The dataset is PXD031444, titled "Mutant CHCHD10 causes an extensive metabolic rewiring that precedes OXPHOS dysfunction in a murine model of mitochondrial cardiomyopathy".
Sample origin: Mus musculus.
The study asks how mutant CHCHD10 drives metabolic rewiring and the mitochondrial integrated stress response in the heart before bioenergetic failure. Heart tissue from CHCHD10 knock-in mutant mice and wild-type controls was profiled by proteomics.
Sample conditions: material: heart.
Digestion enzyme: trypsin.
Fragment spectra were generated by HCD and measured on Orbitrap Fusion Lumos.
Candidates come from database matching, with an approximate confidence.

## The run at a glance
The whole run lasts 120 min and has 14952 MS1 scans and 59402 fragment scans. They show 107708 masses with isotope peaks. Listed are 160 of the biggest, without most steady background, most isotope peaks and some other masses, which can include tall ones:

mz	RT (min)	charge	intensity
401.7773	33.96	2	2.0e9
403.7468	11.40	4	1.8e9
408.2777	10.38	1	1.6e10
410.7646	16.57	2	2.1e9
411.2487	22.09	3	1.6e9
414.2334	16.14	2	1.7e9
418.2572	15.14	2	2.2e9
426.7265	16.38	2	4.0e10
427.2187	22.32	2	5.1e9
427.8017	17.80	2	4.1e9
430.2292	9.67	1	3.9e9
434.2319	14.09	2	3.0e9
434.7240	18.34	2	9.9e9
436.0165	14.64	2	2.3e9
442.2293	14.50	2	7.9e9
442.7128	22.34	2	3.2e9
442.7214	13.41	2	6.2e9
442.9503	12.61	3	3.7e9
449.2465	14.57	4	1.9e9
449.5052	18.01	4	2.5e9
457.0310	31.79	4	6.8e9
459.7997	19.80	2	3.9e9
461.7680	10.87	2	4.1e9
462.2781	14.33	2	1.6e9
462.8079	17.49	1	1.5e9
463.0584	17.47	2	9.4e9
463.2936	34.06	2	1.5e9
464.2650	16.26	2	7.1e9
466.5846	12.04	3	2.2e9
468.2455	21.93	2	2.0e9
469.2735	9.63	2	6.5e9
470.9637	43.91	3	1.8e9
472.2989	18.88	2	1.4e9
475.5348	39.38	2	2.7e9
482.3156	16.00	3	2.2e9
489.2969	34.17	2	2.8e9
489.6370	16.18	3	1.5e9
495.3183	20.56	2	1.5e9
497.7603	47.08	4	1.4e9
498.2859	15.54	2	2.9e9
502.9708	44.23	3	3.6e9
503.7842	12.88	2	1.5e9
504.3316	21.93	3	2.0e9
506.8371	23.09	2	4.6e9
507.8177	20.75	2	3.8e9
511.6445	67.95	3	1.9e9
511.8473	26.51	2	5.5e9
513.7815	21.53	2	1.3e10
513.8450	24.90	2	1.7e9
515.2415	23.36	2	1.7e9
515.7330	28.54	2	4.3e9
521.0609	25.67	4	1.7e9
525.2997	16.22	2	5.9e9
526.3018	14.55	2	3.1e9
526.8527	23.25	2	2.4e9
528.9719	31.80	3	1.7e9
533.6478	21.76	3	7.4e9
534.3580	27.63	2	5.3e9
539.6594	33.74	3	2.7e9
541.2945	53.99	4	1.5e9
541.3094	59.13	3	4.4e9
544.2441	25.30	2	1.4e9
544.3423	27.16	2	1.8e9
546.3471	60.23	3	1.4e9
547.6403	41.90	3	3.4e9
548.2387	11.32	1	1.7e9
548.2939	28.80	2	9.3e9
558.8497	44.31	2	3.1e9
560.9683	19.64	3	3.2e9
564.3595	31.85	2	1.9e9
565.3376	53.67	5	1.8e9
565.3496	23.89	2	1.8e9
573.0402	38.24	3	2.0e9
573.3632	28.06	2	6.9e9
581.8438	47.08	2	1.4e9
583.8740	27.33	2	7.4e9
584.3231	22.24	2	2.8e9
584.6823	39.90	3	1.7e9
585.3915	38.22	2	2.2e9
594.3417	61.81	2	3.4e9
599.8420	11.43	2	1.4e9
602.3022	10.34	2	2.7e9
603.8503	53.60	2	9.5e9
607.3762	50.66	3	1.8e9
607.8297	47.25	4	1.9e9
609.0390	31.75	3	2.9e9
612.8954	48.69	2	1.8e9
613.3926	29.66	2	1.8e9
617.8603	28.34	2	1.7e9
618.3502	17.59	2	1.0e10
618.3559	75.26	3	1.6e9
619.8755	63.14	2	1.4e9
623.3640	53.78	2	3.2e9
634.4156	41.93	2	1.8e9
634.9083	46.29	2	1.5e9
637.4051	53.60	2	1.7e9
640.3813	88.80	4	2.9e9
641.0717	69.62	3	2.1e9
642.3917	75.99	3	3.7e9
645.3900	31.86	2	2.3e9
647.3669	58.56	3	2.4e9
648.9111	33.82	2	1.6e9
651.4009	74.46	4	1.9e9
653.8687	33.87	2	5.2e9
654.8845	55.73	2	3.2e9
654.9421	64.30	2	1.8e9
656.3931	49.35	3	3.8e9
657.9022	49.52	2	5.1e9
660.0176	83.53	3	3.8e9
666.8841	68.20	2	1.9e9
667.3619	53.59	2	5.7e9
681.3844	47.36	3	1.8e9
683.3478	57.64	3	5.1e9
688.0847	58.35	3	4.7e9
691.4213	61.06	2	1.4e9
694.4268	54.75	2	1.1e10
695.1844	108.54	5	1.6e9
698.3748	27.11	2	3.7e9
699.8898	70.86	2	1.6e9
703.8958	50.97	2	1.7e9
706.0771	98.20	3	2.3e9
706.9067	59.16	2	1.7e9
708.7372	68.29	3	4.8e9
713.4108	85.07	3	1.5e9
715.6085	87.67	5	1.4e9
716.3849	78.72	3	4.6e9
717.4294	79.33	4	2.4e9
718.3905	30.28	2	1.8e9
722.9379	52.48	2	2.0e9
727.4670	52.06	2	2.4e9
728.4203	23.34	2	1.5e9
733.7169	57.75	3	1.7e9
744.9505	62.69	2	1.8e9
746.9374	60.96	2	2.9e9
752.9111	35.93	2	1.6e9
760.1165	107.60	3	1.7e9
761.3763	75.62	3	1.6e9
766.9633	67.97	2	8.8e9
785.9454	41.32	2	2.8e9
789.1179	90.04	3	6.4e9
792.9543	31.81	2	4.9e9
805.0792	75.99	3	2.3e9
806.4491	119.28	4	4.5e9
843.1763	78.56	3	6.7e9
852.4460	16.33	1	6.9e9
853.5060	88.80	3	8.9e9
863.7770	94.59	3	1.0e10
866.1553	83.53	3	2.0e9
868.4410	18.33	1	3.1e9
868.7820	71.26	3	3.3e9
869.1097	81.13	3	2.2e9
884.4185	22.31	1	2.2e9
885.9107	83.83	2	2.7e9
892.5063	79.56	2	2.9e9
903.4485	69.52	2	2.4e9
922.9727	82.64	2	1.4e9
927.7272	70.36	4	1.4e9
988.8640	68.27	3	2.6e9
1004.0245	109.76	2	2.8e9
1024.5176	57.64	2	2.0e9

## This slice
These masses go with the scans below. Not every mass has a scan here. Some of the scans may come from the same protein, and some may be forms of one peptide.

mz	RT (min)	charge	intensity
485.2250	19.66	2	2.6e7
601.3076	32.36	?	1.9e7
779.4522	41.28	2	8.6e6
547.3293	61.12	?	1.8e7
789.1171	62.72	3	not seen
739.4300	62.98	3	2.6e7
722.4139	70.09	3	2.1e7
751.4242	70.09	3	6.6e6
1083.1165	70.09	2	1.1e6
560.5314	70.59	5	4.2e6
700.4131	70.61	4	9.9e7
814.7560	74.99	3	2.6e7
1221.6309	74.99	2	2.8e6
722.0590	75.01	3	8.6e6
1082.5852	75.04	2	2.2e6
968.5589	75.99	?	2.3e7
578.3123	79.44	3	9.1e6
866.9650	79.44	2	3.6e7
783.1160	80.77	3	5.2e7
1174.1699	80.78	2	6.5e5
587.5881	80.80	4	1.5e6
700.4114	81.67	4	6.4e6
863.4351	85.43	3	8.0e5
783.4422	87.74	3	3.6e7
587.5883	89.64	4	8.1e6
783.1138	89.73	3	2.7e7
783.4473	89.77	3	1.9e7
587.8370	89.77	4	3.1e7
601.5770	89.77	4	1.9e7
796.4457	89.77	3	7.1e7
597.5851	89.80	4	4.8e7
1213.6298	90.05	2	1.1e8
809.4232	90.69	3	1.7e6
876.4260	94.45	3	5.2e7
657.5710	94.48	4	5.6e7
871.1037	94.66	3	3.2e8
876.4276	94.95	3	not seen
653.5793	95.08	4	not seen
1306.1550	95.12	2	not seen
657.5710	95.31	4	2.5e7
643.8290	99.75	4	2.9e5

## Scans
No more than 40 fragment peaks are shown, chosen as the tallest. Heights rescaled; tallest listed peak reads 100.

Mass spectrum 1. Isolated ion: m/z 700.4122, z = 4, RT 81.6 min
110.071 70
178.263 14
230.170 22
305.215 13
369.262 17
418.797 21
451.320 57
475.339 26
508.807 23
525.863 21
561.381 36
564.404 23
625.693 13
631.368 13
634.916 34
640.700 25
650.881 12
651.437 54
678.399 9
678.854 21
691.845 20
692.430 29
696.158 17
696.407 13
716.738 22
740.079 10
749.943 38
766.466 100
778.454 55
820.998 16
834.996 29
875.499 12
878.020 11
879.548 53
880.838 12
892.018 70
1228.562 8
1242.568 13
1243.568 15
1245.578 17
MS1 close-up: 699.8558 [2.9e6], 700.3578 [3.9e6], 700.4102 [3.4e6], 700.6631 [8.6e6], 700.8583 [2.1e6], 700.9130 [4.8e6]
Peak identities: y1 451.32; y2 564.40; y3 651.44; y4 766.47; y5 879.55; y6 2+ 508.81; y9 2+ 650.88; b1 2+ 369.26; b2 2+ 418.80; b3 2+ 475.34; b4 2+ 525.86; b5 2+ 561.38; b6 2+ 634.92; b7 2+ 692.43; b8 2+ 749.94; b9 2+ 778.45; b10 2+ 835.00; b11 2+ 892.02; b12 3+ 640.70; b13 3+ 678.40; b14 3+ 716.74; parent-NH3 4+ 696.16; imm(H) 110.07; cleaved tag 305.22; parent-NH3 4+ iso1 696.41
Suggested sequence: [TMTpro]-K[TMTpro]VITAFN[Deamidated]DGLNHLDSLK[TMTpro] (prob. 0.99)
Source protein: Beta-globin (Hbb-bs, A8DUK4)

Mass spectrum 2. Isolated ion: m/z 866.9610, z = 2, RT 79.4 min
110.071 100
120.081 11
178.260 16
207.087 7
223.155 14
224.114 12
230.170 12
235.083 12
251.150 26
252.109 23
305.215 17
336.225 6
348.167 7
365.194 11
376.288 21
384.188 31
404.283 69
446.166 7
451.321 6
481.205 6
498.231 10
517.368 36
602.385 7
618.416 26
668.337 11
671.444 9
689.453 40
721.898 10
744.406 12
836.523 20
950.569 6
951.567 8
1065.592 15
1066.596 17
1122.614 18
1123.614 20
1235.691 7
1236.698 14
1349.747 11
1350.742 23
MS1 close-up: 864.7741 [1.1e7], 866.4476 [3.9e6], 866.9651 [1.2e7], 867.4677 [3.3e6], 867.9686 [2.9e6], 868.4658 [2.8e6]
Peak identities: y3 384.19; y4 498.23; y6 668.34; b1 404.28; b2 517.37; b3 618.42; b4 689.45; b5 836.52; b6 950.57; b7 1065.59; b8 1122.61; b9 1235.69; b10 1349.75; y4-NH3 481.21; b4-H2O 671.44; a1 376.29; int HL-CO 223.16; int NH-CO 224.11; int HL 251.15; int NH 252.11; int LNH 365.19; imm(H) 110.07; imm(F) 120.08; cleaved tag 305.22; b7 iso1 1066.60; b8 iso1 1123.61
Suggested sequence: [TMTpro]-VITAFNDGLNHLD (prob. 0.99)
Source protein: Beta-globin (Hbb-bs, A8DUK4)

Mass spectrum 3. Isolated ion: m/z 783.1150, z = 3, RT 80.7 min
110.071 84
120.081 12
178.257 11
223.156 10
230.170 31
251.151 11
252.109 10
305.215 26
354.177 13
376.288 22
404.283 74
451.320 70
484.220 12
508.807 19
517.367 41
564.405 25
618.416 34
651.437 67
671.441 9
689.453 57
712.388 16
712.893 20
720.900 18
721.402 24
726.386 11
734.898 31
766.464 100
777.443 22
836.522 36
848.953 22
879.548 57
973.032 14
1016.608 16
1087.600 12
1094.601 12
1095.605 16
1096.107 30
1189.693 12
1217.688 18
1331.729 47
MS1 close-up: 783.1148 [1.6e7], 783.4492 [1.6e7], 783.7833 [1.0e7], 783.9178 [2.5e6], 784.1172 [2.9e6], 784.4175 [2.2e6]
Relative to scan 2, the neutral mass is about 614.42 Da heavier. The peaks in common include that scan's b1, b2, b3, b4 and b5.
Peak identities: y1 451.32; y2 564.41; y3 651.44; y4 766.46; y5 879.55; y6 1016.61; y6 2+ 508.81; b1 404.28; b2 517.37; b3 618.42; b4 689.45; b5 836.52; b9 1217.69; b10 1331.73; b11 2+ 734.90; b13 2+ 848.95; b4-H2O 671.44; b11-NH3 2+ 726.39; a1 376.29; a9 1189.69; parent-NH3 3+ 777.44; int HL-CO 223.16; int HL 251.15; int NH 252.11; imm(H) 110.07; imm(F) 120.08; cleaved tag 305.22
Suggested sequence: [TMTpro]-VITAFND[Dehydrated]GLNHLDSLK[TMTpro] (prob. 0.85)
Source protein: Beta-globin (Hbb-bs, A8DUK4)

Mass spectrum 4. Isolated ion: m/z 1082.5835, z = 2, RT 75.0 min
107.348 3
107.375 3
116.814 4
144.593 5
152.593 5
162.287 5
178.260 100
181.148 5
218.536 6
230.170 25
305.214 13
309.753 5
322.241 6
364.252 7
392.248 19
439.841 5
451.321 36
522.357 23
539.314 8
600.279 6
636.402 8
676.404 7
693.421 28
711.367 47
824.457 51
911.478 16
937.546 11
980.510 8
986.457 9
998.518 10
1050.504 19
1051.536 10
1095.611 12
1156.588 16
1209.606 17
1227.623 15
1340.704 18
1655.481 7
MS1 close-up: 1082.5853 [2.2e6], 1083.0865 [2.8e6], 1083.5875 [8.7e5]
Peak identities: y1 451.32; y2 522.36; y3 636.40; y4 693.42; y6 937.55; y8 1095.61; b1 392.25; b2 539.31; b4 711.37; b5 824.46; b6 911.48; b7 998.52; b9 1156.59; b10 1227.62; b11 1340.70; y4-NH3 676.40; b7-H2O 980.51; b8-H2O 1051.54; b10-H2O 1209.61; a1 364.25; cleaved tag 305.21
Suggested sequence: [TMTpro]-SFGDLSSASAIMGNAK[TMTpro] (prob. 0.99)
Source protein: Beta-globin (Hbb-bs, A8DUK4)

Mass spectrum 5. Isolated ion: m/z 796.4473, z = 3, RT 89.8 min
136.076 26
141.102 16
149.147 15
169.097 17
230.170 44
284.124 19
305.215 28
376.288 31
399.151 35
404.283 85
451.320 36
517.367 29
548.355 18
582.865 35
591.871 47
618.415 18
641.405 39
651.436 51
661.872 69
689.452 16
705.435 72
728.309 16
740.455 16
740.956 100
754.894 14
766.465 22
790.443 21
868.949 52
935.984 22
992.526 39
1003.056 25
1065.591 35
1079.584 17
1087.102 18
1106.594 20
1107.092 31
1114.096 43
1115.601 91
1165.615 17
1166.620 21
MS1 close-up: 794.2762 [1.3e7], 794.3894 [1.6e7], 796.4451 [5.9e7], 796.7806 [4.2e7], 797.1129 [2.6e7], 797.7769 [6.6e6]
Peak identities: -
Suggested sequence: unidentified

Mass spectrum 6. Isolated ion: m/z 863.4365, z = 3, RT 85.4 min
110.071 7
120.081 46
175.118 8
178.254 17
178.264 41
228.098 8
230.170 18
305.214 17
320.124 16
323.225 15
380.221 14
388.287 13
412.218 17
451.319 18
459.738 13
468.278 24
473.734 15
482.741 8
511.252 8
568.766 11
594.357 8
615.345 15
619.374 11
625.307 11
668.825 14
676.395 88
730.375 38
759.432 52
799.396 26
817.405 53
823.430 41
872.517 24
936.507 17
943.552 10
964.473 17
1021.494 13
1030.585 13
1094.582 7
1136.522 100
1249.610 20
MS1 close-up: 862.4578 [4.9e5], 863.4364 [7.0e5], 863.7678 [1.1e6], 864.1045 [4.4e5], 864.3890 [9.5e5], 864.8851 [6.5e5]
Peak identities: y1 451.32; y3 619.37; y4 676.40; y5 823.43; y5 2+ 412.22; y6 936.51; y8 1094.58; b1 468.28; b2 615.35; b3 730.38; b4 817.41; b5 964.47; b6 1021.49; b7 1136.52; b8 1249.61; y5-CH4SO 759.43; y5-CH4SO 2+ 380.22; y6-CH4SO 872.52; y7-CH4SO 943.55; y8-CH4SO 1030.59; b4-H2O 799.40; int FGD 320.12; imm(F) 120.08; cleaved tag 305.21
Suggested sequence: [TMTpro]-YFDSFGDLSSASAIM[Oxidation]GN[Ammonia-loss]AK[TMTpro] (prob. 0.70)
Source protein: Beta-globin (Hbb-bs, A8DUK4), if the peptide is right

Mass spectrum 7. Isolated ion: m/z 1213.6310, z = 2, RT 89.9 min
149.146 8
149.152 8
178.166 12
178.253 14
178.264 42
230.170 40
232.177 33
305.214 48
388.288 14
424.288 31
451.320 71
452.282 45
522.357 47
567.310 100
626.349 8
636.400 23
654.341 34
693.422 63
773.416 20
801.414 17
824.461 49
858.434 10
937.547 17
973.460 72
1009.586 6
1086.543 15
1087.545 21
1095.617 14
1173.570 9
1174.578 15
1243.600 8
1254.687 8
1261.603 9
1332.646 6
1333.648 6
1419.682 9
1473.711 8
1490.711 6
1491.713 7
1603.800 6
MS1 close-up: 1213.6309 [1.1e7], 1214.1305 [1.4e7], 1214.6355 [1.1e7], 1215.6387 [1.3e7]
Relative to scan 4, the neutral mass is about 262.10 Da heavier. Shared peaks include that scan's y1, y2, y3, y4, y6 and y8. Moved by the same mass: scan 4's b1 to 654.34 (b3 here), b2 to 801.41 (b4 here), b4 to 973.46 (b6 here), b5 to 1086.54 (b7 here), b6 to 1173.57 (b8 here).
Peak identities: y1 451.32; y2 522.36; y3 636.40; y4 693.42; y5 824.46; y6 937.55; y8 1095.62; b1 452.28; b2 567.31; b3 654.34; b4 801.41; b5 858.43; b6 973.46; b7 1086.54; b8 1173.57; a1 424.29; a3 626.35; a4 773.42; cleaved tag 305.21
Suggested sequence: [TMTpro]-FDSFGDLSSASAIMGNAK[TMTpro] (prob. 0.99)
Source protein: Beta-globin (Hbb-bs, A8DUK4)

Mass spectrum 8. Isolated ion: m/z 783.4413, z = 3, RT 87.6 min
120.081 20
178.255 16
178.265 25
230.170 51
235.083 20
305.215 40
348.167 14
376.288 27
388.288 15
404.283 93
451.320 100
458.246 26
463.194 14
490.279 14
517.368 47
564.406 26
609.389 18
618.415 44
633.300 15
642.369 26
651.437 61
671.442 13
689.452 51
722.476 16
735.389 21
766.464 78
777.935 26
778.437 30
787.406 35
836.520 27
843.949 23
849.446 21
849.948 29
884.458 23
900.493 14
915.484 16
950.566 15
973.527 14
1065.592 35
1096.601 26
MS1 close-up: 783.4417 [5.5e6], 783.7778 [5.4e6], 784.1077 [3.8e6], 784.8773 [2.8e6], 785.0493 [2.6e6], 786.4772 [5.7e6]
Relative to scan 3, this peptide measures about 0.98 Da heavier. The peaks in common include that scan's b2, b3, b4, b5, y1, y2, y3 and y4. Moved by the same mass, divided by the ion's charge: scan 3's b11 2+ to 735.39, b13 2+ to 849.45.
Peak identities: y1 451.32; y2 564.41; y3 651.44; y4 766.46; y9 2+ 642.37; b1 404.28; b2 517.37; b3 618.42; b4 689.45; b5 836.52; b6 950.57; b7 1065.59; b11 2+ 735.39; b13 2+ 849.45; y7-NH3 1096.60; b4-H2O 671.44; a1 376.29; int N[Ammonia-loss]H 235.08; int LN[Ammonia-loss]H 348.17; int N[Ammonia-loss]HLD 463.19; imm(F) 120.08; cleaved tag 305.22; b13 2+ iso1 849.95
Suggested sequence: [TMTpro]-VITAFNDGLN[Ammonia-loss]HLDSLK[TMTpro] (prob. 0.70)
Source protein: Beta-globin (Hbb-bs, A8DUK4), if the peptide is right

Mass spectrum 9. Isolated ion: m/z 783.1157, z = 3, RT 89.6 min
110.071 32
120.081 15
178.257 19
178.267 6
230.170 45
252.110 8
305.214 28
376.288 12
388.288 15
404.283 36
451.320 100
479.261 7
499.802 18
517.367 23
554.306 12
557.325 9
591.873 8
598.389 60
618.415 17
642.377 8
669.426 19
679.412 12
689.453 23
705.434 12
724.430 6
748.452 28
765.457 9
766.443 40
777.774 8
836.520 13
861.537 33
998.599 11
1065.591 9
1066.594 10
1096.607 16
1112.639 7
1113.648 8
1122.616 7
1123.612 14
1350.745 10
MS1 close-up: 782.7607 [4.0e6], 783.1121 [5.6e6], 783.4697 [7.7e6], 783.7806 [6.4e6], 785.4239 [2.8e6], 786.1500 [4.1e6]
Same precursor as scan 3, but 9 min later. A modification may sit on another residue here, which would move the fragments between the two sites. Shared peaks include scan 3's b1, b2, b3, b4, b5 and y1.
Peak identities: y1 451.32; y4 748.45; y5 861.54; y6 998.60; y6 2+ 499.80; y7 1112.64; b1 404.28; b2 517.37; b3 618.42; b4 689.45; b5 836.52; b7 1065.59; b8 1122.62; a1 376.29; int NH 252.11; imm(H) 110.07; imm(F) 120.08; cleaved tag 305.21; b7 iso1 1066.59; y7 iso1 1113.65
Suggested sequence: [TMTpro]-VITAFNDGLNHLD[Dehydrated]SLK[TMTpro] (prob. 0.55); else [TMTpro]-VITAFNDGLNHLDS[Dehydrated]LK[TMTpro] (prob. 0.35)
Source protein: Beta-globin (Hbb-bs, A8DUK4)

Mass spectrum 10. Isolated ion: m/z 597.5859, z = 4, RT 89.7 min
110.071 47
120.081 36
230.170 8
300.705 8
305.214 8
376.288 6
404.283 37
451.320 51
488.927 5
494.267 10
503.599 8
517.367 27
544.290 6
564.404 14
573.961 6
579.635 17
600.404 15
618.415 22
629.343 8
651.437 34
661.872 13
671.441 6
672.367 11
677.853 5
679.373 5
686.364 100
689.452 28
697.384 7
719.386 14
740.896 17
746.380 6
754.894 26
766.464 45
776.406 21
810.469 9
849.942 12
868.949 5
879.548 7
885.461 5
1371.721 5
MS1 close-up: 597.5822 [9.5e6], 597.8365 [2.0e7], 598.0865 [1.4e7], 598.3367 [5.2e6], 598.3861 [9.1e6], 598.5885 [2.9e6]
Compared with scan 3, the neutral mass is about 39.99 Da heavier. The peaks in common include that scan's b2, b3, b4, y1, y2, y3, y4 and y5. Moved by the same mass, divided by the ion's charge: that scan's b10 to 1371.72, b11 2+ to 754.89, b13 2+ to 868.95.
Peak identities: y1 451.32; y2 564.40; y3 651.44; y4 766.46; y5 879.55; y10 2+ 719.39; y11 2+ 776.41; y12 2+ 849.94; y13 2+ 885.46; b1 404.28; b2 517.37; b3 618.42; b4 689.45; b10 1371.72; b11 2+ 754.89; b13 2+ 868.95; b3-H2O 600.40; b4-H2O 671.44; b11-NH3 2+ 746.38; a1 376.29; imm(H) 110.07; imm(F) 120.08; cleaved tag 305.21
Suggested sequence: [TMTpro]-VITAFNDGLNHLDSLK[TMTpro] and a sodium ion in place of a proton (+21.982 Da), position not fixed by the fragments (prob. 0.90)
Source protein: Beta-globin (Hbb-bs, A8DUK4)

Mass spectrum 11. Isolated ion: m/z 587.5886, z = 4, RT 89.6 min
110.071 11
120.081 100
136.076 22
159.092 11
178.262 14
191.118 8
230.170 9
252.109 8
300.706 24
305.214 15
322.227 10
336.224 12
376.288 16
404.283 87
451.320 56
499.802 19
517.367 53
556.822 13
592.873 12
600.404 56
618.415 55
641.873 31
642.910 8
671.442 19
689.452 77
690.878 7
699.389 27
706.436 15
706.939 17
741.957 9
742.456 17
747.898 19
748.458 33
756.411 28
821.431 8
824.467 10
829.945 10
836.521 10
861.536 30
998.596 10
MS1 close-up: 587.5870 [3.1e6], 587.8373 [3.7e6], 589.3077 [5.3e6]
The same neutral mass as scan 3, at another charge, but 9 min later. A modification may sit on another residue here, which would move the fragments between the two sites. Recurring here: scan 3's b1, b2, b3, b4, b5 and y1.
Peak identities: y1 451.32; y4 748.46; y5 861.54; y6 998.60; y6 2+ 499.80; y7 2+ 556.82; y9 2+ 641.87; y10 2+ 699.39; y11 2+ 756.41; y12 2+ 829.95; b1 404.28; b2 517.37; b3 618.42; b4 689.45; b5 836.52; y10-NH3 2+ 690.88; y11-NH3 2+ 747.90; y12-NH3 2+ 821.43; b3-H2O 600.40; b4-H2O 671.44; a1 376.29; int NH 252.11; imm(H) 110.07; imm(F) 120.08; cleaved tag 305.21
Suggested sequence: [TMTpro]-VITAFNDGLNHLD[Dehydrated]SLK[TMTpro] (prob. 0.55); else [TMTpro]-VITAFNDGLNHLDS[Dehydrated]LK[TMTpro] (prob. 0.35)
Source protein: Beta-globin (Hbb-bs, A8DUK4)

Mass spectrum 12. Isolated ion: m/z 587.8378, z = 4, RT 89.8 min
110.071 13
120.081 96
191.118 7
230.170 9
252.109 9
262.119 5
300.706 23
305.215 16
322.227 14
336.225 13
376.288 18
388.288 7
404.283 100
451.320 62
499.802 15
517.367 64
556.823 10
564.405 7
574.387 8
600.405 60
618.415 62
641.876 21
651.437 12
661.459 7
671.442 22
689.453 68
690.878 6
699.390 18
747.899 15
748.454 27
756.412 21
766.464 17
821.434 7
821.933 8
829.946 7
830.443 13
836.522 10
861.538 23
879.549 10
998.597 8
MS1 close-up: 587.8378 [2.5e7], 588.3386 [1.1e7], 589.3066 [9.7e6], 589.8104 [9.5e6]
Peak identities: y1 451.32; y2 564.41; y3 651.44; y4 766.46; y5 879.55; y12 2+ 830.44; b1 404.28; b2 517.37; b3 618.42; b4 689.45; b5 836.52; y4-H2O 748.45; y5-H2O 861.54; y6-H2O 998.60; y6-H2O 2+ 499.80; y10-H2O 2+ 690.88; y11-H2O 2+ 747.90; y12-H2O 2+ 821.43; b3-H2O 600.41; b4-H2O 671.44; a1 376.29; a4 661.46; int FN 262.12; imm(H) 110.07; imm(F) 120.08; cleaved tag 305.22; y12-H2O 2+ iso1 821.93
Suggested sequence: [TMTpro]-VITAFNDGLN[Ammonia-loss]HLDSLK[TMTpro] (prob. 0.20); else [TMTpro]-VITAFN[Ammonia-loss]DGLNHLDSLK[TMTpro] (prob. 0.20)
Source protein: Beta-globin (Hbb-bs, A8DUK4), if the peptide is right

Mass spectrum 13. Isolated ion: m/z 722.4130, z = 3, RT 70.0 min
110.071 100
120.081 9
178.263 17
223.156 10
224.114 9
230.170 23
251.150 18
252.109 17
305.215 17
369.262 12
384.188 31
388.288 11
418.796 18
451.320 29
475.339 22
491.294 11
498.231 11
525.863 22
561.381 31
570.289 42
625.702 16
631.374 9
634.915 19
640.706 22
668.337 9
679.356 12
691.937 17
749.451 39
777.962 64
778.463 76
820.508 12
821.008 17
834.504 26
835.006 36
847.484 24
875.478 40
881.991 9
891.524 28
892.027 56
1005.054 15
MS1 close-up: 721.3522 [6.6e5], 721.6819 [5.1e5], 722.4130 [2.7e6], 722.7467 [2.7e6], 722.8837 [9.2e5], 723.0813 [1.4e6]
Relative to scan 2, the neutral mass is about 432.31 Da heavier. Shared peaks include that scan's y3, y4 and y6.
Peak identities: y3 384.19; y4 498.23; y6 668.34; b1 2+ 369.26; b2 2+ 418.80; b3 2+ 475.34; b4 2+ 525.86; b5 2+ 561.38; b6 2+ 634.92; b7 2+ 691.94; b8 2+ 749.45; b9 2+ 777.96; b10 2+ 834.50; b11 2+ 891.52; int HL-CO 223.16; int NH-CO 224.11; int HL 251.15; int NH 252.11; imm(H) 110.07; imm(F) 120.08; cleaved tag 305.22; b9 2+ iso1 778.46; b10 2+ iso1 835.01; b11 2+ iso1 892.03
Suggested sequence: [TMTpro]-K[TMTpro]VITAFNDGLNHLD (prob. 0.99)
Source protein: Beta-globin (Hbb-bs, A8DUK4)

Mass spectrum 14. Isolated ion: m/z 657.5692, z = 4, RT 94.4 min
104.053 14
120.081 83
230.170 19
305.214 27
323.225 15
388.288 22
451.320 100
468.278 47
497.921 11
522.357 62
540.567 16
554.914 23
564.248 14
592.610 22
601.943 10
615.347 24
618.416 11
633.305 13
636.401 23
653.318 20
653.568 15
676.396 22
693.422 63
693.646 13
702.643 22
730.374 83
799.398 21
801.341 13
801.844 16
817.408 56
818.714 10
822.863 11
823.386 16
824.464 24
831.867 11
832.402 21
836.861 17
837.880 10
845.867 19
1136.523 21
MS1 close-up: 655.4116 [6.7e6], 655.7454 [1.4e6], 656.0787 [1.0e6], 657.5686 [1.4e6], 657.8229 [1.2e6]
Against scan 7, this peptide measures about 201.00 Da heavier. Recurring here: scan 7's y1, y2, y3, y4 and y5.
Peak identities: y1 451.32; y2 522.36; y3 636.40; y4 693.42; y5 824.46; y14 2+ 832.40; b1 468.28; b2 615.35; b3 730.37; b4 817.41; y4-NH3 676.40; b4-H2O 799.40; parent-NH3 4+ 653.32; imm(M) 104.05; imm(F) 120.08; cleaved tag 305.21; parent-NH3 4+ iso1 653.57
Suggested sequence: [TMTpro]-YFDSFGDLSSASAIMGNAK[TMTpro] with a calcium ion in place of two protons (+37.947 Da); the site is not settled (prob. 0.90)
Source protein: Beta-globin (Hbb-bs, A8DUK4)

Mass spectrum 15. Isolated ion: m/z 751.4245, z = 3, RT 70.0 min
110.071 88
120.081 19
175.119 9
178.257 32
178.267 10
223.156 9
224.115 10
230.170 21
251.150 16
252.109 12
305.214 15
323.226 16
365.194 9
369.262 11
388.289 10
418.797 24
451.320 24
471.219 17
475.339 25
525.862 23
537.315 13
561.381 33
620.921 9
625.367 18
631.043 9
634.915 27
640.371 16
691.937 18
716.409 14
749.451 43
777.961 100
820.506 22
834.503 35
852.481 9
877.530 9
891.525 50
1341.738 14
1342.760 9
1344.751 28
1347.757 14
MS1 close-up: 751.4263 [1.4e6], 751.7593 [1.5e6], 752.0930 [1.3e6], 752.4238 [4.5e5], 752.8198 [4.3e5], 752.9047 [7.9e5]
Against scan 13, the neutral mass is about 87.03 Da heavier. The two peak together, so the shorter may have broken off the longer in the ion source. Shared peaks include scan 13's b4 2+, b5 2+, b6 2+, b7 2+, b8 2+, b9 2+, b10 2+ and b11 2+. Shifted by that mass: scan 13's y3 to 471.22 (y4 here).
Peak identities: y4 471.22; b1 2+ 369.26; b2 2+ 418.80; b3 2+ 475.34; b4 2+ 525.86; b5 2+ 561.38; b6 2+ 634.92; b7 2+ 691.94; b8 2+ 749.45; b9 2+ 777.96; b10 2+ 834.50; b11 2+ 891.53; int HL-CO 223.16; int NH-CO 224.12; int HL 251.15; int NH 252.11; int LNH 365.19; imm(H) 110.07; imm(F) 120.08; cleaved tag 305.21
Suggested sequence: [TMTpro]-K[TMTpro]VITAFNDGLNHLDS (prob. 0.99)
Source protein: Beta-globin (Hbb-bs, A8DUK4)

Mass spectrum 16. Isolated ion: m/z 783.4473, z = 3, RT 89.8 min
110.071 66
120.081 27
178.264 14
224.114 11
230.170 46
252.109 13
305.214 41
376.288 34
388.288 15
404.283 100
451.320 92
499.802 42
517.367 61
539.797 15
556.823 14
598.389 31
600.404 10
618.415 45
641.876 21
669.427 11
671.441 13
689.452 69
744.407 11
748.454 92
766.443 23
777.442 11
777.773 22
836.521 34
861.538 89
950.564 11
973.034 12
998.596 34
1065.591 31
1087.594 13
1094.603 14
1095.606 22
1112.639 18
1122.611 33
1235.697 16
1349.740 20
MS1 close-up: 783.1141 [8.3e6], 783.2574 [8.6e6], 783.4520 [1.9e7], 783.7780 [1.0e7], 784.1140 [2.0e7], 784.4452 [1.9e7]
Peak identities: y1 451.32; b1 404.28; b2 517.37; b3 618.42; b4 689.45; b5 836.52; b6 950.56; b7 1065.59; b8 1122.61; b9 1235.70; y4-H2O 748.45; y5-H2O 861.54; y6-H2O 998.60; y6-H2O 2+ 499.80; y7-H2O 1095.61; b3-H2O 600.40; b4-H2O 671.44; a1 376.29; parent-H2O 3+ 777.44; parent-NH3 3+ 777.77; imm(H) 110.07; imm(F) 120.08; cleaved tag 305.21
Suggested sequence: [TMTpro]-VITAFNDGLN[Ammonia-loss]HLDSLK[TMTpro] (prob. 0.30)
Source protein: Beta-globin (Hbb-bs, A8DUK4), if the peptide is right

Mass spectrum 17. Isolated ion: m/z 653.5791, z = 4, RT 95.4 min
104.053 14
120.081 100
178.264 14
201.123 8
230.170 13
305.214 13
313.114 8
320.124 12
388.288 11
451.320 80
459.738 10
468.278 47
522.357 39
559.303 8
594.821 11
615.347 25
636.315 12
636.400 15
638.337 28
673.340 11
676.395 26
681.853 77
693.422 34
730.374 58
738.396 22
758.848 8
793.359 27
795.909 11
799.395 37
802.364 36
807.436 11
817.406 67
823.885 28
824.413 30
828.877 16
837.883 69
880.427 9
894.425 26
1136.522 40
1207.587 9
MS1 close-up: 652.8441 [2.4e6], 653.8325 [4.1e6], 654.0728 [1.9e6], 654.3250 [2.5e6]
Peak identities: -
Suggested sequence: no peptide assigned

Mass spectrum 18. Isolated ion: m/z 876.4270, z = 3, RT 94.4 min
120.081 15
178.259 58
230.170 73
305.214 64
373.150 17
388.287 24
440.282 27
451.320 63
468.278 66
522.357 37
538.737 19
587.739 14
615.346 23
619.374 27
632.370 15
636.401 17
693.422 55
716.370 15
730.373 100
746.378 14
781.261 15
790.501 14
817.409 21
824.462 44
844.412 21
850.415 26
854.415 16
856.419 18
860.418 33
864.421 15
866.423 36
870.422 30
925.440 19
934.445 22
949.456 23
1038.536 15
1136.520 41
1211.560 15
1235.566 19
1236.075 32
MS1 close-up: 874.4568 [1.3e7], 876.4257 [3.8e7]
The same neutral mass and time as scan 14, whose b2, b3, b4, y2, y3, y4 and y5 are here too. So it is probably the same peptide, although on its own this scan gives no match.
Peak identities: -
Suggested sequence: none found

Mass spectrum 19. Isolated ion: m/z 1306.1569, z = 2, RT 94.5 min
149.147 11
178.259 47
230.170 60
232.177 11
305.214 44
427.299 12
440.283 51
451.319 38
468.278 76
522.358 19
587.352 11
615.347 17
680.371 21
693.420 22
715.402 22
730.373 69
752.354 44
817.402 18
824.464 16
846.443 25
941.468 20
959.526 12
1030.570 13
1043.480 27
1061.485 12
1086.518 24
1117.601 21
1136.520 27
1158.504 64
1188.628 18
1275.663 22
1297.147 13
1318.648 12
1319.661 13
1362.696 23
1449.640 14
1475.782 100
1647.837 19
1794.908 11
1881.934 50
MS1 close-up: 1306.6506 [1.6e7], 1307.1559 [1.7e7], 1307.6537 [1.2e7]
Peak identities: -
Suggested sequence: none found

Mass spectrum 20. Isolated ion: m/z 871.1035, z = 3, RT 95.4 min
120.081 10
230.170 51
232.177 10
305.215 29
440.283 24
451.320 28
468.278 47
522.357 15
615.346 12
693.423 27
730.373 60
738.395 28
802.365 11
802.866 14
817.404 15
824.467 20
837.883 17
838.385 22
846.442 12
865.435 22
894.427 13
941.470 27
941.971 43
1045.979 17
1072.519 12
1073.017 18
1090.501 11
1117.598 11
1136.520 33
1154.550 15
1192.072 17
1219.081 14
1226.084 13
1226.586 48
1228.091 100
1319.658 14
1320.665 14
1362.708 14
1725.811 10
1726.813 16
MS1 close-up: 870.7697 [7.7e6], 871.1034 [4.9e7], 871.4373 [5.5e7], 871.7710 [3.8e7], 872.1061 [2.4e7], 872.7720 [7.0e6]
Peak identities: -
Suggested sequence: none found

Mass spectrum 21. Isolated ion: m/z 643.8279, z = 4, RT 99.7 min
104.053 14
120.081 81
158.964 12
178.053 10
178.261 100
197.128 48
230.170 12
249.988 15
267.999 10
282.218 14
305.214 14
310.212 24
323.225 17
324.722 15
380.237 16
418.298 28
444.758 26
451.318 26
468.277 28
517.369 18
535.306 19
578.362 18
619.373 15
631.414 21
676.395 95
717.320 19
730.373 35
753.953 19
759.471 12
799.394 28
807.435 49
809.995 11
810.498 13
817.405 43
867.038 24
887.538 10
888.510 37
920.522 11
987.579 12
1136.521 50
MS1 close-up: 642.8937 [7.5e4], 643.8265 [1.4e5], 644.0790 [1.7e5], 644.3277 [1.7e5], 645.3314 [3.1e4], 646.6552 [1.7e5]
Against scan 14, the neutral mass is about 54.97 Da lighter. Recurring here: scan 14's b1, b3, b4 and y1.
Peak identities: y1 451.32; y3 619.37; y4 676.40; y5 807.44; y6 920.52; b1 468.28; b3 730.37; b4 817.41; b7 1136.52; b4-H2O 799.39; imm(M) 104.05; imm(F) 120.08; cleaved tag 305.21
Suggested sequence: [TMTpro]-YFDSFGDLSSASAIMGN[Ammonia-loss]AK[TMTpro] (prob. 0.70)
Source protein: Beta-globin (Hbb-bs, A8DUK4), if the peptide is right

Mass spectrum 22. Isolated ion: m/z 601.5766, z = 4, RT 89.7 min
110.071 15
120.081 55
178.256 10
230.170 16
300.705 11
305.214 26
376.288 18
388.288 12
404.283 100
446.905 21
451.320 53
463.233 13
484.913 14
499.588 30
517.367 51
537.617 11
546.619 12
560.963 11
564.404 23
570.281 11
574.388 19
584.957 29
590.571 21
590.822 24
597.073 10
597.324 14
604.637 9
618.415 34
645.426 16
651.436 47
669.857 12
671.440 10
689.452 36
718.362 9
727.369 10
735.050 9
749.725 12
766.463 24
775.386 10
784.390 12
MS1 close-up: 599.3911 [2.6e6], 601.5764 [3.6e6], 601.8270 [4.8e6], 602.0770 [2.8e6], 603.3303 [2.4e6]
Peak identities: -
Suggested sequence: unknown

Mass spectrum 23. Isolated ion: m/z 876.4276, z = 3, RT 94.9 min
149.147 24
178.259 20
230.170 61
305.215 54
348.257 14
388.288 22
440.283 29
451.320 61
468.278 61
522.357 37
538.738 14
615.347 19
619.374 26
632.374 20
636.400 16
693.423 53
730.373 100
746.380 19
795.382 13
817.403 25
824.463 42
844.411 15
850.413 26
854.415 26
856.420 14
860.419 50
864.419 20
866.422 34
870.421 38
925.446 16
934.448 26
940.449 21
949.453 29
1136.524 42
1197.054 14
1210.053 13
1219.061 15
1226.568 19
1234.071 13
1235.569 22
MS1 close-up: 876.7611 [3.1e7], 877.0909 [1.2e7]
The same neutral mass and time as scan 14, whose b2, b3, b4, y2, y3, y4 and y5 recur. So it is probably the same peptide, although on its own this scan gives no match.
Peak identities: -
Suggested sequence: not identified

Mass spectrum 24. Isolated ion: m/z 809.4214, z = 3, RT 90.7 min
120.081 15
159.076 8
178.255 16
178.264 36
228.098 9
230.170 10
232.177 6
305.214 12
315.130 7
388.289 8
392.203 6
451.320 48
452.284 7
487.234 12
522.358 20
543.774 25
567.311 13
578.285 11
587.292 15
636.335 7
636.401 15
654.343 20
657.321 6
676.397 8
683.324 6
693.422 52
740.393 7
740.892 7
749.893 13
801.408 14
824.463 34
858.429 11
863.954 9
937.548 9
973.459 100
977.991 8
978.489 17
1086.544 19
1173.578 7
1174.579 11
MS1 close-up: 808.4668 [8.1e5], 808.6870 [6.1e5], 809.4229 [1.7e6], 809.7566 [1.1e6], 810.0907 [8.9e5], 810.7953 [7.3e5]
Same neutral mass as scan 7, in a different charge state. Shared peaks include that scan's b7, b8, y1, y2, y3, y4, y5 and y6.
Peak identities: y1 451.32; y2 522.36; y3 636.40; y4 693.42; y5 824.46; y6 937.55; b1 452.28; b2 567.31; b3 654.34; b4 801.41; b5 858.43; b6 973.46; b7 1086.54; b8 1173.58; y4-NH3 676.40; b3-H2O 636.34; int SA 159.08; imm(F) 120.08; cleaved tag 305.21
Suggested sequence: [TMTpro]-FDSFGDLSSASAIMGNAK[TMTpro] (prob. 0.99)
Source protein: Beta-globin (Hbb-bs, A8DUK4)

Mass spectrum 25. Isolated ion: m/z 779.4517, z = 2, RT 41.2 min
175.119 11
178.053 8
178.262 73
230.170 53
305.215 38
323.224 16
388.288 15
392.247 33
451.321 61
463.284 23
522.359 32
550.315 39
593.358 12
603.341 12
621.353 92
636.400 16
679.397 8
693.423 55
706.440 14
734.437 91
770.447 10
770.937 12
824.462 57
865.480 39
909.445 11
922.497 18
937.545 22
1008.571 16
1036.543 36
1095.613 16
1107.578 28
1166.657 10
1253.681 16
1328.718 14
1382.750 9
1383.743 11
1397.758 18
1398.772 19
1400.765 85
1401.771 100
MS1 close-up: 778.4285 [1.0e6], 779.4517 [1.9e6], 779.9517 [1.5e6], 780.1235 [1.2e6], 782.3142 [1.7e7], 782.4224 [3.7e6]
Compared with scan 4, the neutral mass is about 606.26 Da lighter. Shared peaks include that scan's b1, y1, y2, y3, y4, y6 and y8. Shifted by that mass: that scan's b9 to 550.32 (b3 here), b10 to 621.35 (b4 here), b11 to 734.44 (b5 here).
Peak identities: y1 451.32; y2 522.36; y3 636.40; y4 693.42; y5 824.46; y6 937.55; y8 1095.61; y9 1166.66; b1 392.25; b2 463.28; b3 550.32; b4 621.35; b5 734.44; b6 865.48; b7 922.50; b8 1036.54; b9 1107.58; b4-H2O 603.34; a4 593.36; a5 706.44; parent-H2O 2+ 770.45; parent-NH3 2+ 770.94; cleaved tag 305.22
Suggested sequence: [TMTpro]-SASAIMGNAK[TMTpro] (prob. 0.99)
Source protein: Beta-globin (Hbb-bs, A8DUK4)

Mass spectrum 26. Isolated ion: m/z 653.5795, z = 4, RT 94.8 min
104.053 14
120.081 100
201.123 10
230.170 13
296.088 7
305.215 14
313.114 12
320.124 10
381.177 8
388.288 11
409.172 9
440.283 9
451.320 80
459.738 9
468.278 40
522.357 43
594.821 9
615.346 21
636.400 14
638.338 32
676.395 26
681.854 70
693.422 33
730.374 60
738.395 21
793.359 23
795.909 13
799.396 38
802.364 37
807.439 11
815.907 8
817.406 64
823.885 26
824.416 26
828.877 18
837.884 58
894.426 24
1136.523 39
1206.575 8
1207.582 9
Peak identities: -
Suggested sequence: unidentified

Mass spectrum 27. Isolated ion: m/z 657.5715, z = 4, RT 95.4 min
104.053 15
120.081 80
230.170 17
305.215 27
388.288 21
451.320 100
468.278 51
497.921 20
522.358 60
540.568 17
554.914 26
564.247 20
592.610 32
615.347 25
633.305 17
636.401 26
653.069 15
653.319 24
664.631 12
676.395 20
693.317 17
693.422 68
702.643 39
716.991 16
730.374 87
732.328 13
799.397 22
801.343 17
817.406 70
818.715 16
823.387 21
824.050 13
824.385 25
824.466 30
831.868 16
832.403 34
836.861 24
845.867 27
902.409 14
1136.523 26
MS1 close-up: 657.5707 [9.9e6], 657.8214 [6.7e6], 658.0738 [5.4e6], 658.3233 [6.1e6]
Same precursor as scan 14. The peaks in common include scan 14's b3, b4, y1, y2, y3, y4, y5 and y14 2+.
Peak identities: y1 451.32; y2 522.36; y3 636.40; y4 693.42; y5 824.47; y14 2+ 832.40; b1 468.28; b2 615.35; b3 730.37; b4 817.41; y4-NH3 676.40; b4-H2O 799.40; parent-H2O 4+ 653.07; parent-NH3 4+ 653.32; imm(M) 104.05; imm(F) 120.08; cleaved tag 305.22
Suggested sequence: [TMTpro]-YFDSFGDLSSASAIMGNAK[TMTpro] with a calcium ion in place of two protons (+37.947 Da); the site is not settled (prob. 0.90)
Source protein: Beta-globin (Hbb-bs, A8DUK4)

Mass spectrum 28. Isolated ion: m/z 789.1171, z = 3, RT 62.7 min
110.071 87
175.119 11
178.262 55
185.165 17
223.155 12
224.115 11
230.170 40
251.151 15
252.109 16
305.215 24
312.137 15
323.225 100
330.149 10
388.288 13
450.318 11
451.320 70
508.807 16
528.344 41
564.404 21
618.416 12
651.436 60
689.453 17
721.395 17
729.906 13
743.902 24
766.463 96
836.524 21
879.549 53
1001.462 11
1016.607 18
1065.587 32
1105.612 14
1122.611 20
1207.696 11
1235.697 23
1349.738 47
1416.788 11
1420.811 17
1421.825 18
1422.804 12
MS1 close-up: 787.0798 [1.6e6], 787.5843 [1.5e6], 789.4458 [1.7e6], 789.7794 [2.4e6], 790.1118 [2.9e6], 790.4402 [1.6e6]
Relative to scan 3, the neutral mass is about 18.01 Da heavier. Recurring here: that scan's b5, y1, y2, y3, y4, y5, y6 and y6 2+. Shifted by that mass, divided by the ion's charge: scan 3's b9 to 1235.70, b10 to 1349.74, b11 2+ to 743.90.
Peak identities: y1 451.32; y2 564.40; y3 651.44; y4 766.46; y5 879.55; y6 1016.61; y6 2+ 508.81; b3 618.42; b4 689.45; b5 836.52; b7 1065.59; b8 1122.61; b9 1235.70; b10 1349.74; b11 2+ 743.90; a9 1207.70; int HL-CO 223.16; int NH-CO 224.12; int HL 251.15; int NH 252.11; imm(H) 110.07; cleaved tag 305.22
Suggested sequence: [TMTpro]-VITAFNDGLNHLDSLK[TMTpro] (prob. 0.99)
Source protein: Beta-globin (Hbb-bs, A8DUK4)

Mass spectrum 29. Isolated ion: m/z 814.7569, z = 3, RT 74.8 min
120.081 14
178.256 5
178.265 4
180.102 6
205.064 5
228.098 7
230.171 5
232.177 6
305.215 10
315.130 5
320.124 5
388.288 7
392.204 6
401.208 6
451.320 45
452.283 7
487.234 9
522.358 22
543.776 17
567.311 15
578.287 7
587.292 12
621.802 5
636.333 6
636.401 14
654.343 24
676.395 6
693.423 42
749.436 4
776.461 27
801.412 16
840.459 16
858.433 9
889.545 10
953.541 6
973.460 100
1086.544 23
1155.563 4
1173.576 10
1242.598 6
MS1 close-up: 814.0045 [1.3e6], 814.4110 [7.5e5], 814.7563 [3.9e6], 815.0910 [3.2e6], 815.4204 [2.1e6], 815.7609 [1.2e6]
Relative to scan 7, the neutral mass is about 16.00 Da heavier. Recurring here: scan 7's b5, b6, b7, b8, y1, y2, y3 and y4. Shifted by that mass: scan 7's y5 to 840.46, y6 to 953.54.
Peak identities: y1 451.32; y2 522.36; y3 636.40; y4 693.42; y5 840.46; y6 953.54; b1 452.28; b2 567.31; b3 654.34; b4 801.41; b5 858.43; b6 973.46; b7 1086.54; b8 1173.58; y4-NH3 676.40; y5-CH4SO 776.46; y6-CH4SO 889.55; b3-H2O 636.33; b8-H2O 1155.56; b9-H2O 1242.60; int M[Oxidation]G 205.06; int FGD 320.12; imm(F) 120.08; cleaved tag 305.22
Suggested sequence: [TMTpro]-FDSFGDLSSASAIM[Oxidation]GNAK[TMTpro] (prob. 0.99)
Source protein: Beta-globin (Hbb-bs, A8DUK4)

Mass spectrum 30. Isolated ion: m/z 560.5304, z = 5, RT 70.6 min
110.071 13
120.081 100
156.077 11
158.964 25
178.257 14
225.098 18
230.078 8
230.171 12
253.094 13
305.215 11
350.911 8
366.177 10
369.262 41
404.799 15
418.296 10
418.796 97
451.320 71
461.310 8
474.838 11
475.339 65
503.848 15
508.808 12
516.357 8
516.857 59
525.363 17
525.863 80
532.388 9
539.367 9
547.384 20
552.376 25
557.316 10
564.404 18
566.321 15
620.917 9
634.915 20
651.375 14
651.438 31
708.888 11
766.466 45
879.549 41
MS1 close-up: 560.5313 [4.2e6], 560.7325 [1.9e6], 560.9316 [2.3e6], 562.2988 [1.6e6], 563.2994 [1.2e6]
The same neutral mass as scan 1, at another charge, but 11 min earlier. A modification may sit on another residue here, which would move the fragments between the two sites. The peaks in common include scan 1's b4 2+, b6 2+, y1, y2, y3, y4, y5 and y6 2+.
Peak identities: y1 451.32; y2 564.40; y3 651.44; y4 766.47; y5 879.55; y6 2+ 508.81; y7 2+ 566.32; y9 2+ 651.38; y10 2+ 708.89; b1 2+ 369.26; b2 2+ 418.80; b3 2+ 475.34; b4 2+ 525.86; b6 2+ 634.92; y2-NH3 547.38; y7-H2O 2+ 557.32; b4-H2O 2+ 516.86; b5-H2O 2+ 552.38; int N[Deamidated]H-CO 225.10; int ND 230.08; int N[Deamidated]H 253.09; int LN[Deamidated]H 366.18; imm(H) 110.07; imm(F) 120.08; cleaved tag 305.22
Suggested sequence: [TMTpro]-K[TMTpro]VITAFNDGLN[Deamidated]HLDSLK[TMTpro] (prob. 0.98)
Source protein: Beta-globin (Hbb-bs, A8DUK4)

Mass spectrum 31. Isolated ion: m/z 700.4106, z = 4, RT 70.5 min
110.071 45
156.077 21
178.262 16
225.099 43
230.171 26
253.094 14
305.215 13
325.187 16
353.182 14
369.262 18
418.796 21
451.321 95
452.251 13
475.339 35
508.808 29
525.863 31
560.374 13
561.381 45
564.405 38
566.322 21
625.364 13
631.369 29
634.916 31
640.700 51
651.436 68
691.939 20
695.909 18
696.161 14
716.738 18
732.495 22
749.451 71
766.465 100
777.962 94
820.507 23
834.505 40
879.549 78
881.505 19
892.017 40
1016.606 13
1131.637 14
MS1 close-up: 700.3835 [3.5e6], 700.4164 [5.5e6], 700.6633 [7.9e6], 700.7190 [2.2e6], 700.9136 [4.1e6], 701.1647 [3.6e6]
The same neutral mass as scan 30, in a different charge state and at about the same time. Recurring here: scan 30's b6 2+, y1, y2, y3, y4, y5, y6 2+ and y7 2+.
Peak identities: y1 451.32; y2 564.41; y3 651.44; y4 766.47; y5 879.55; y6 1016.61; y6 2+ 508.81; y7 1131.64; y7 2+ 566.32; b1 2+ 369.26; b2 2+ 418.80; b3 2+ 475.34; b4 2+ 525.86; b5 2+ 561.38; b6 2+ 634.92; b7 2+ 691.94; b8 2+ 749.45; b9 2+ 777.96; b10 2+ 834.51; b11 2+ 892.02; b12 3+ 640.70; b14 3+ 716.74; parent-H2O 4+ 695.91; parent-NH3 4+ 696.16; int N[Deamidated]H-CO 225.10; int N[Deamidated]H 253.09; imm(H) 110.07; cleaved tag 305.22
Suggested sequence: [TMTpro]-K[TMTpro]VITAFNDGLN[Deamidated]HLDSLK[TMTpro] (prob. 0.99)
Source protein: Beta-globin (Hbb-bs, A8DUK4)

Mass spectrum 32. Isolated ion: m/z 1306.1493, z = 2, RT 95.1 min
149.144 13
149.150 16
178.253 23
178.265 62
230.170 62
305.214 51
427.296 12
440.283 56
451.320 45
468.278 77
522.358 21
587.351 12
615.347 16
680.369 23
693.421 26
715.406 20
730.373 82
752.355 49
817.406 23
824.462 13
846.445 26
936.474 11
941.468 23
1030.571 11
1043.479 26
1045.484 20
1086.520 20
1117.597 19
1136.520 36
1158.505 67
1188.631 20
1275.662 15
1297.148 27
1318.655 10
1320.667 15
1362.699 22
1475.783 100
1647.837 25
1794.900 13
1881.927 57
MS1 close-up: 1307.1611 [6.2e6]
Peak identities: -
Suggested sequence: unassigned

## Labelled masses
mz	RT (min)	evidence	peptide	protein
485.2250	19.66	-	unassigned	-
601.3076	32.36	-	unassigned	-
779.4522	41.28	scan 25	[TMTpro]-SASAIMGNAK[TMTpro]	Hbb-bs
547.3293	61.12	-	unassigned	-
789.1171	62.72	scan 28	[TMTpro]-VITAFNDGLNHLDSLK[TMTpro]	Hbb-bs
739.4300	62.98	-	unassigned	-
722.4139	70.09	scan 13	[TMTpro]-K[TMTpro]VITAFNDGLNHLD	Hbb-bs
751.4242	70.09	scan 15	[TMTpro]-K[TMTpro]VITAFNDGLNHLDS	Hbb-bs
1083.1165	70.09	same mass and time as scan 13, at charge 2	[TMTpro]-K[TMTpro]VITAFNDGLNHLD	Hbb-bs
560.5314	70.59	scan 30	[TMTpro]-K[TMTpro]VITAFNDGLN[Deamidated]HLDSLK[TMTpro]	Hbb-bs
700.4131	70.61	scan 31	[TMTpro]-K[TMTpro]VITAFNDGLN[Deamidated]HLDSLK[TMTpro]	Hbb-bs
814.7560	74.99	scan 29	[TMTpro]-FDSFGDLSSASAIM[Oxidation]GNAK[TMTpro]	Hbb-bs
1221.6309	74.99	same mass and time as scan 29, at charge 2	[TMTpro]-FDSFGDLSSASAIM[Oxidation]GNAK[TMTpro]	Hbb-bs
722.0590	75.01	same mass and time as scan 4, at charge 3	[TMTpro]-SFGDLSSASAIMGNAK[TMTpro]	Hbb-bs
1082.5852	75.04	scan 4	[TMTpro]-SFGDLSSASAIMGNAK[TMTpro]	Hbb-bs
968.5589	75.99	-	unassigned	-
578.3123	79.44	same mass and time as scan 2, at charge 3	[TMTpro]-VITAFNDGLNHLD	Hbb-bs
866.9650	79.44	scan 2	[TMTpro]-VITAFNDGLNHLD	Hbb-bs
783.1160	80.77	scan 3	[TMTpro]-VITAFND[Dehydrated]GLNHLDSLK[TMTpro]	Hbb-bs
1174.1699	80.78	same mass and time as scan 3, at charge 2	[TMTpro]-VITAFND[Dehydrated]GLNHLDSLK[TMTpro]	Hbb-bs
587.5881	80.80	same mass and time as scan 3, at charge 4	[TMTpro]-VITAFND[Dehydrated]GLNHLDSLK[TMTpro]	Hbb-bs
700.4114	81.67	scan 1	[TMTpro]-K[TMTpro]VITAFN[Deamidated]DGLNHLDSLK[TMTpro]	Hbb-bs
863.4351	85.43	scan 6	[TMTpro]-YFDSFGDLSSASAIM[Oxidation]GN[Ammonia-loss]AK[TMTpro] (uncertain)	Hbb-bs, if the peptide is right
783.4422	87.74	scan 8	[TMTpro]-VITAFNDGLN[Ammonia-loss]HLDSLK[TMTpro] (uncertain)	Hbb-bs, if the peptide is right
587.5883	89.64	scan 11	[TMTpro]-VITAFNDGLNHLD[Dehydrated]SLK[TMTpro] (site uncertain)	Hbb-bs
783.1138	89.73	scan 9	[TMTpro]-VITAFNDGLNHLD[Dehydrated]SLK[TMTpro] (site uncertain)	Hbb-bs
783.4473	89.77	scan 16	[TMTpro]-VITAFNDGLN[Ammonia-loss]HLDSLK[TMTpro] (only a guess)	Hbb-bs, if the peptide is right
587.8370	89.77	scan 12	[TMTpro]-VITAFNDGLN[Ammonia-loss]HLDSLK[TMTpro] (only a guess)	Hbb-bs, if the peptide is right
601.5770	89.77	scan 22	unassigned	-
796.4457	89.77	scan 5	unassigned	-
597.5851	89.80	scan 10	[TMTpro]-VITAFNDGLNHLDSLK[TMTpro] and a sodium ion in place of a proton (+21.982 Da), position not fixed by the fragments	Hbb-bs
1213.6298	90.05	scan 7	[TMTpro]-FDSFGDLSSASAIMGNAK[TMTpro]	Hbb-bs
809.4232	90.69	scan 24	[TMTpro]-FDSFGDLSSASAIMGNAK[TMTpro]	Hbb-bs
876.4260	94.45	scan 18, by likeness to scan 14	[TMTpro]-YFDSFGDLSSASAIMGNAK[TMTpro] + a calcium ion in place of two protons (+37.947 Da) (site open)	Hbb-bs
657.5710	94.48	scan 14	[TMTpro]-YFDSFGDLSSASAIMGNAK[TMTpro] and a calcium ion in place of two protons (+37.947 Da), position not fixed by the fragments	Hbb-bs
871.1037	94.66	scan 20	unassigned	-
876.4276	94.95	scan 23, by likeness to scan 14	[TMTpro]-YFDSFGDLSSASAIMGNAK[TMTpro] and a calcium ion in place of two protons (+37.947 Da), position not fixed by the fragments	Hbb-bs
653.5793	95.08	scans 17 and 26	unassigned	-
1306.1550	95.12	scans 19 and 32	unassigned	-
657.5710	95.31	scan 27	[TMTpro]-YFDSFGDLSSASAIMGNAK[TMTpro] plus a calcium ion in place of two protons (+37.947 Da), site not determined	Hbb-bs
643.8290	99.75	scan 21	[TMTpro]-YFDSFGDLSSASAIMGN[Ammonia-loss]AK[TMTpro] (uncertain)	Hbb-bs, if the peptide is right

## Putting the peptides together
- Scans 1, 2, 3, 4, 7, 9, 10, 11, 13, 14, 15, 24, 25, 27, 28, 29, 30 and 31: 9 peptides of Beta-globin (Hbb-bs, A8DUK4). These scans cover residues 42-60 and 67-83 of its 147 residues. Scans 6, 8, 12, 16 and 21 may belong here too.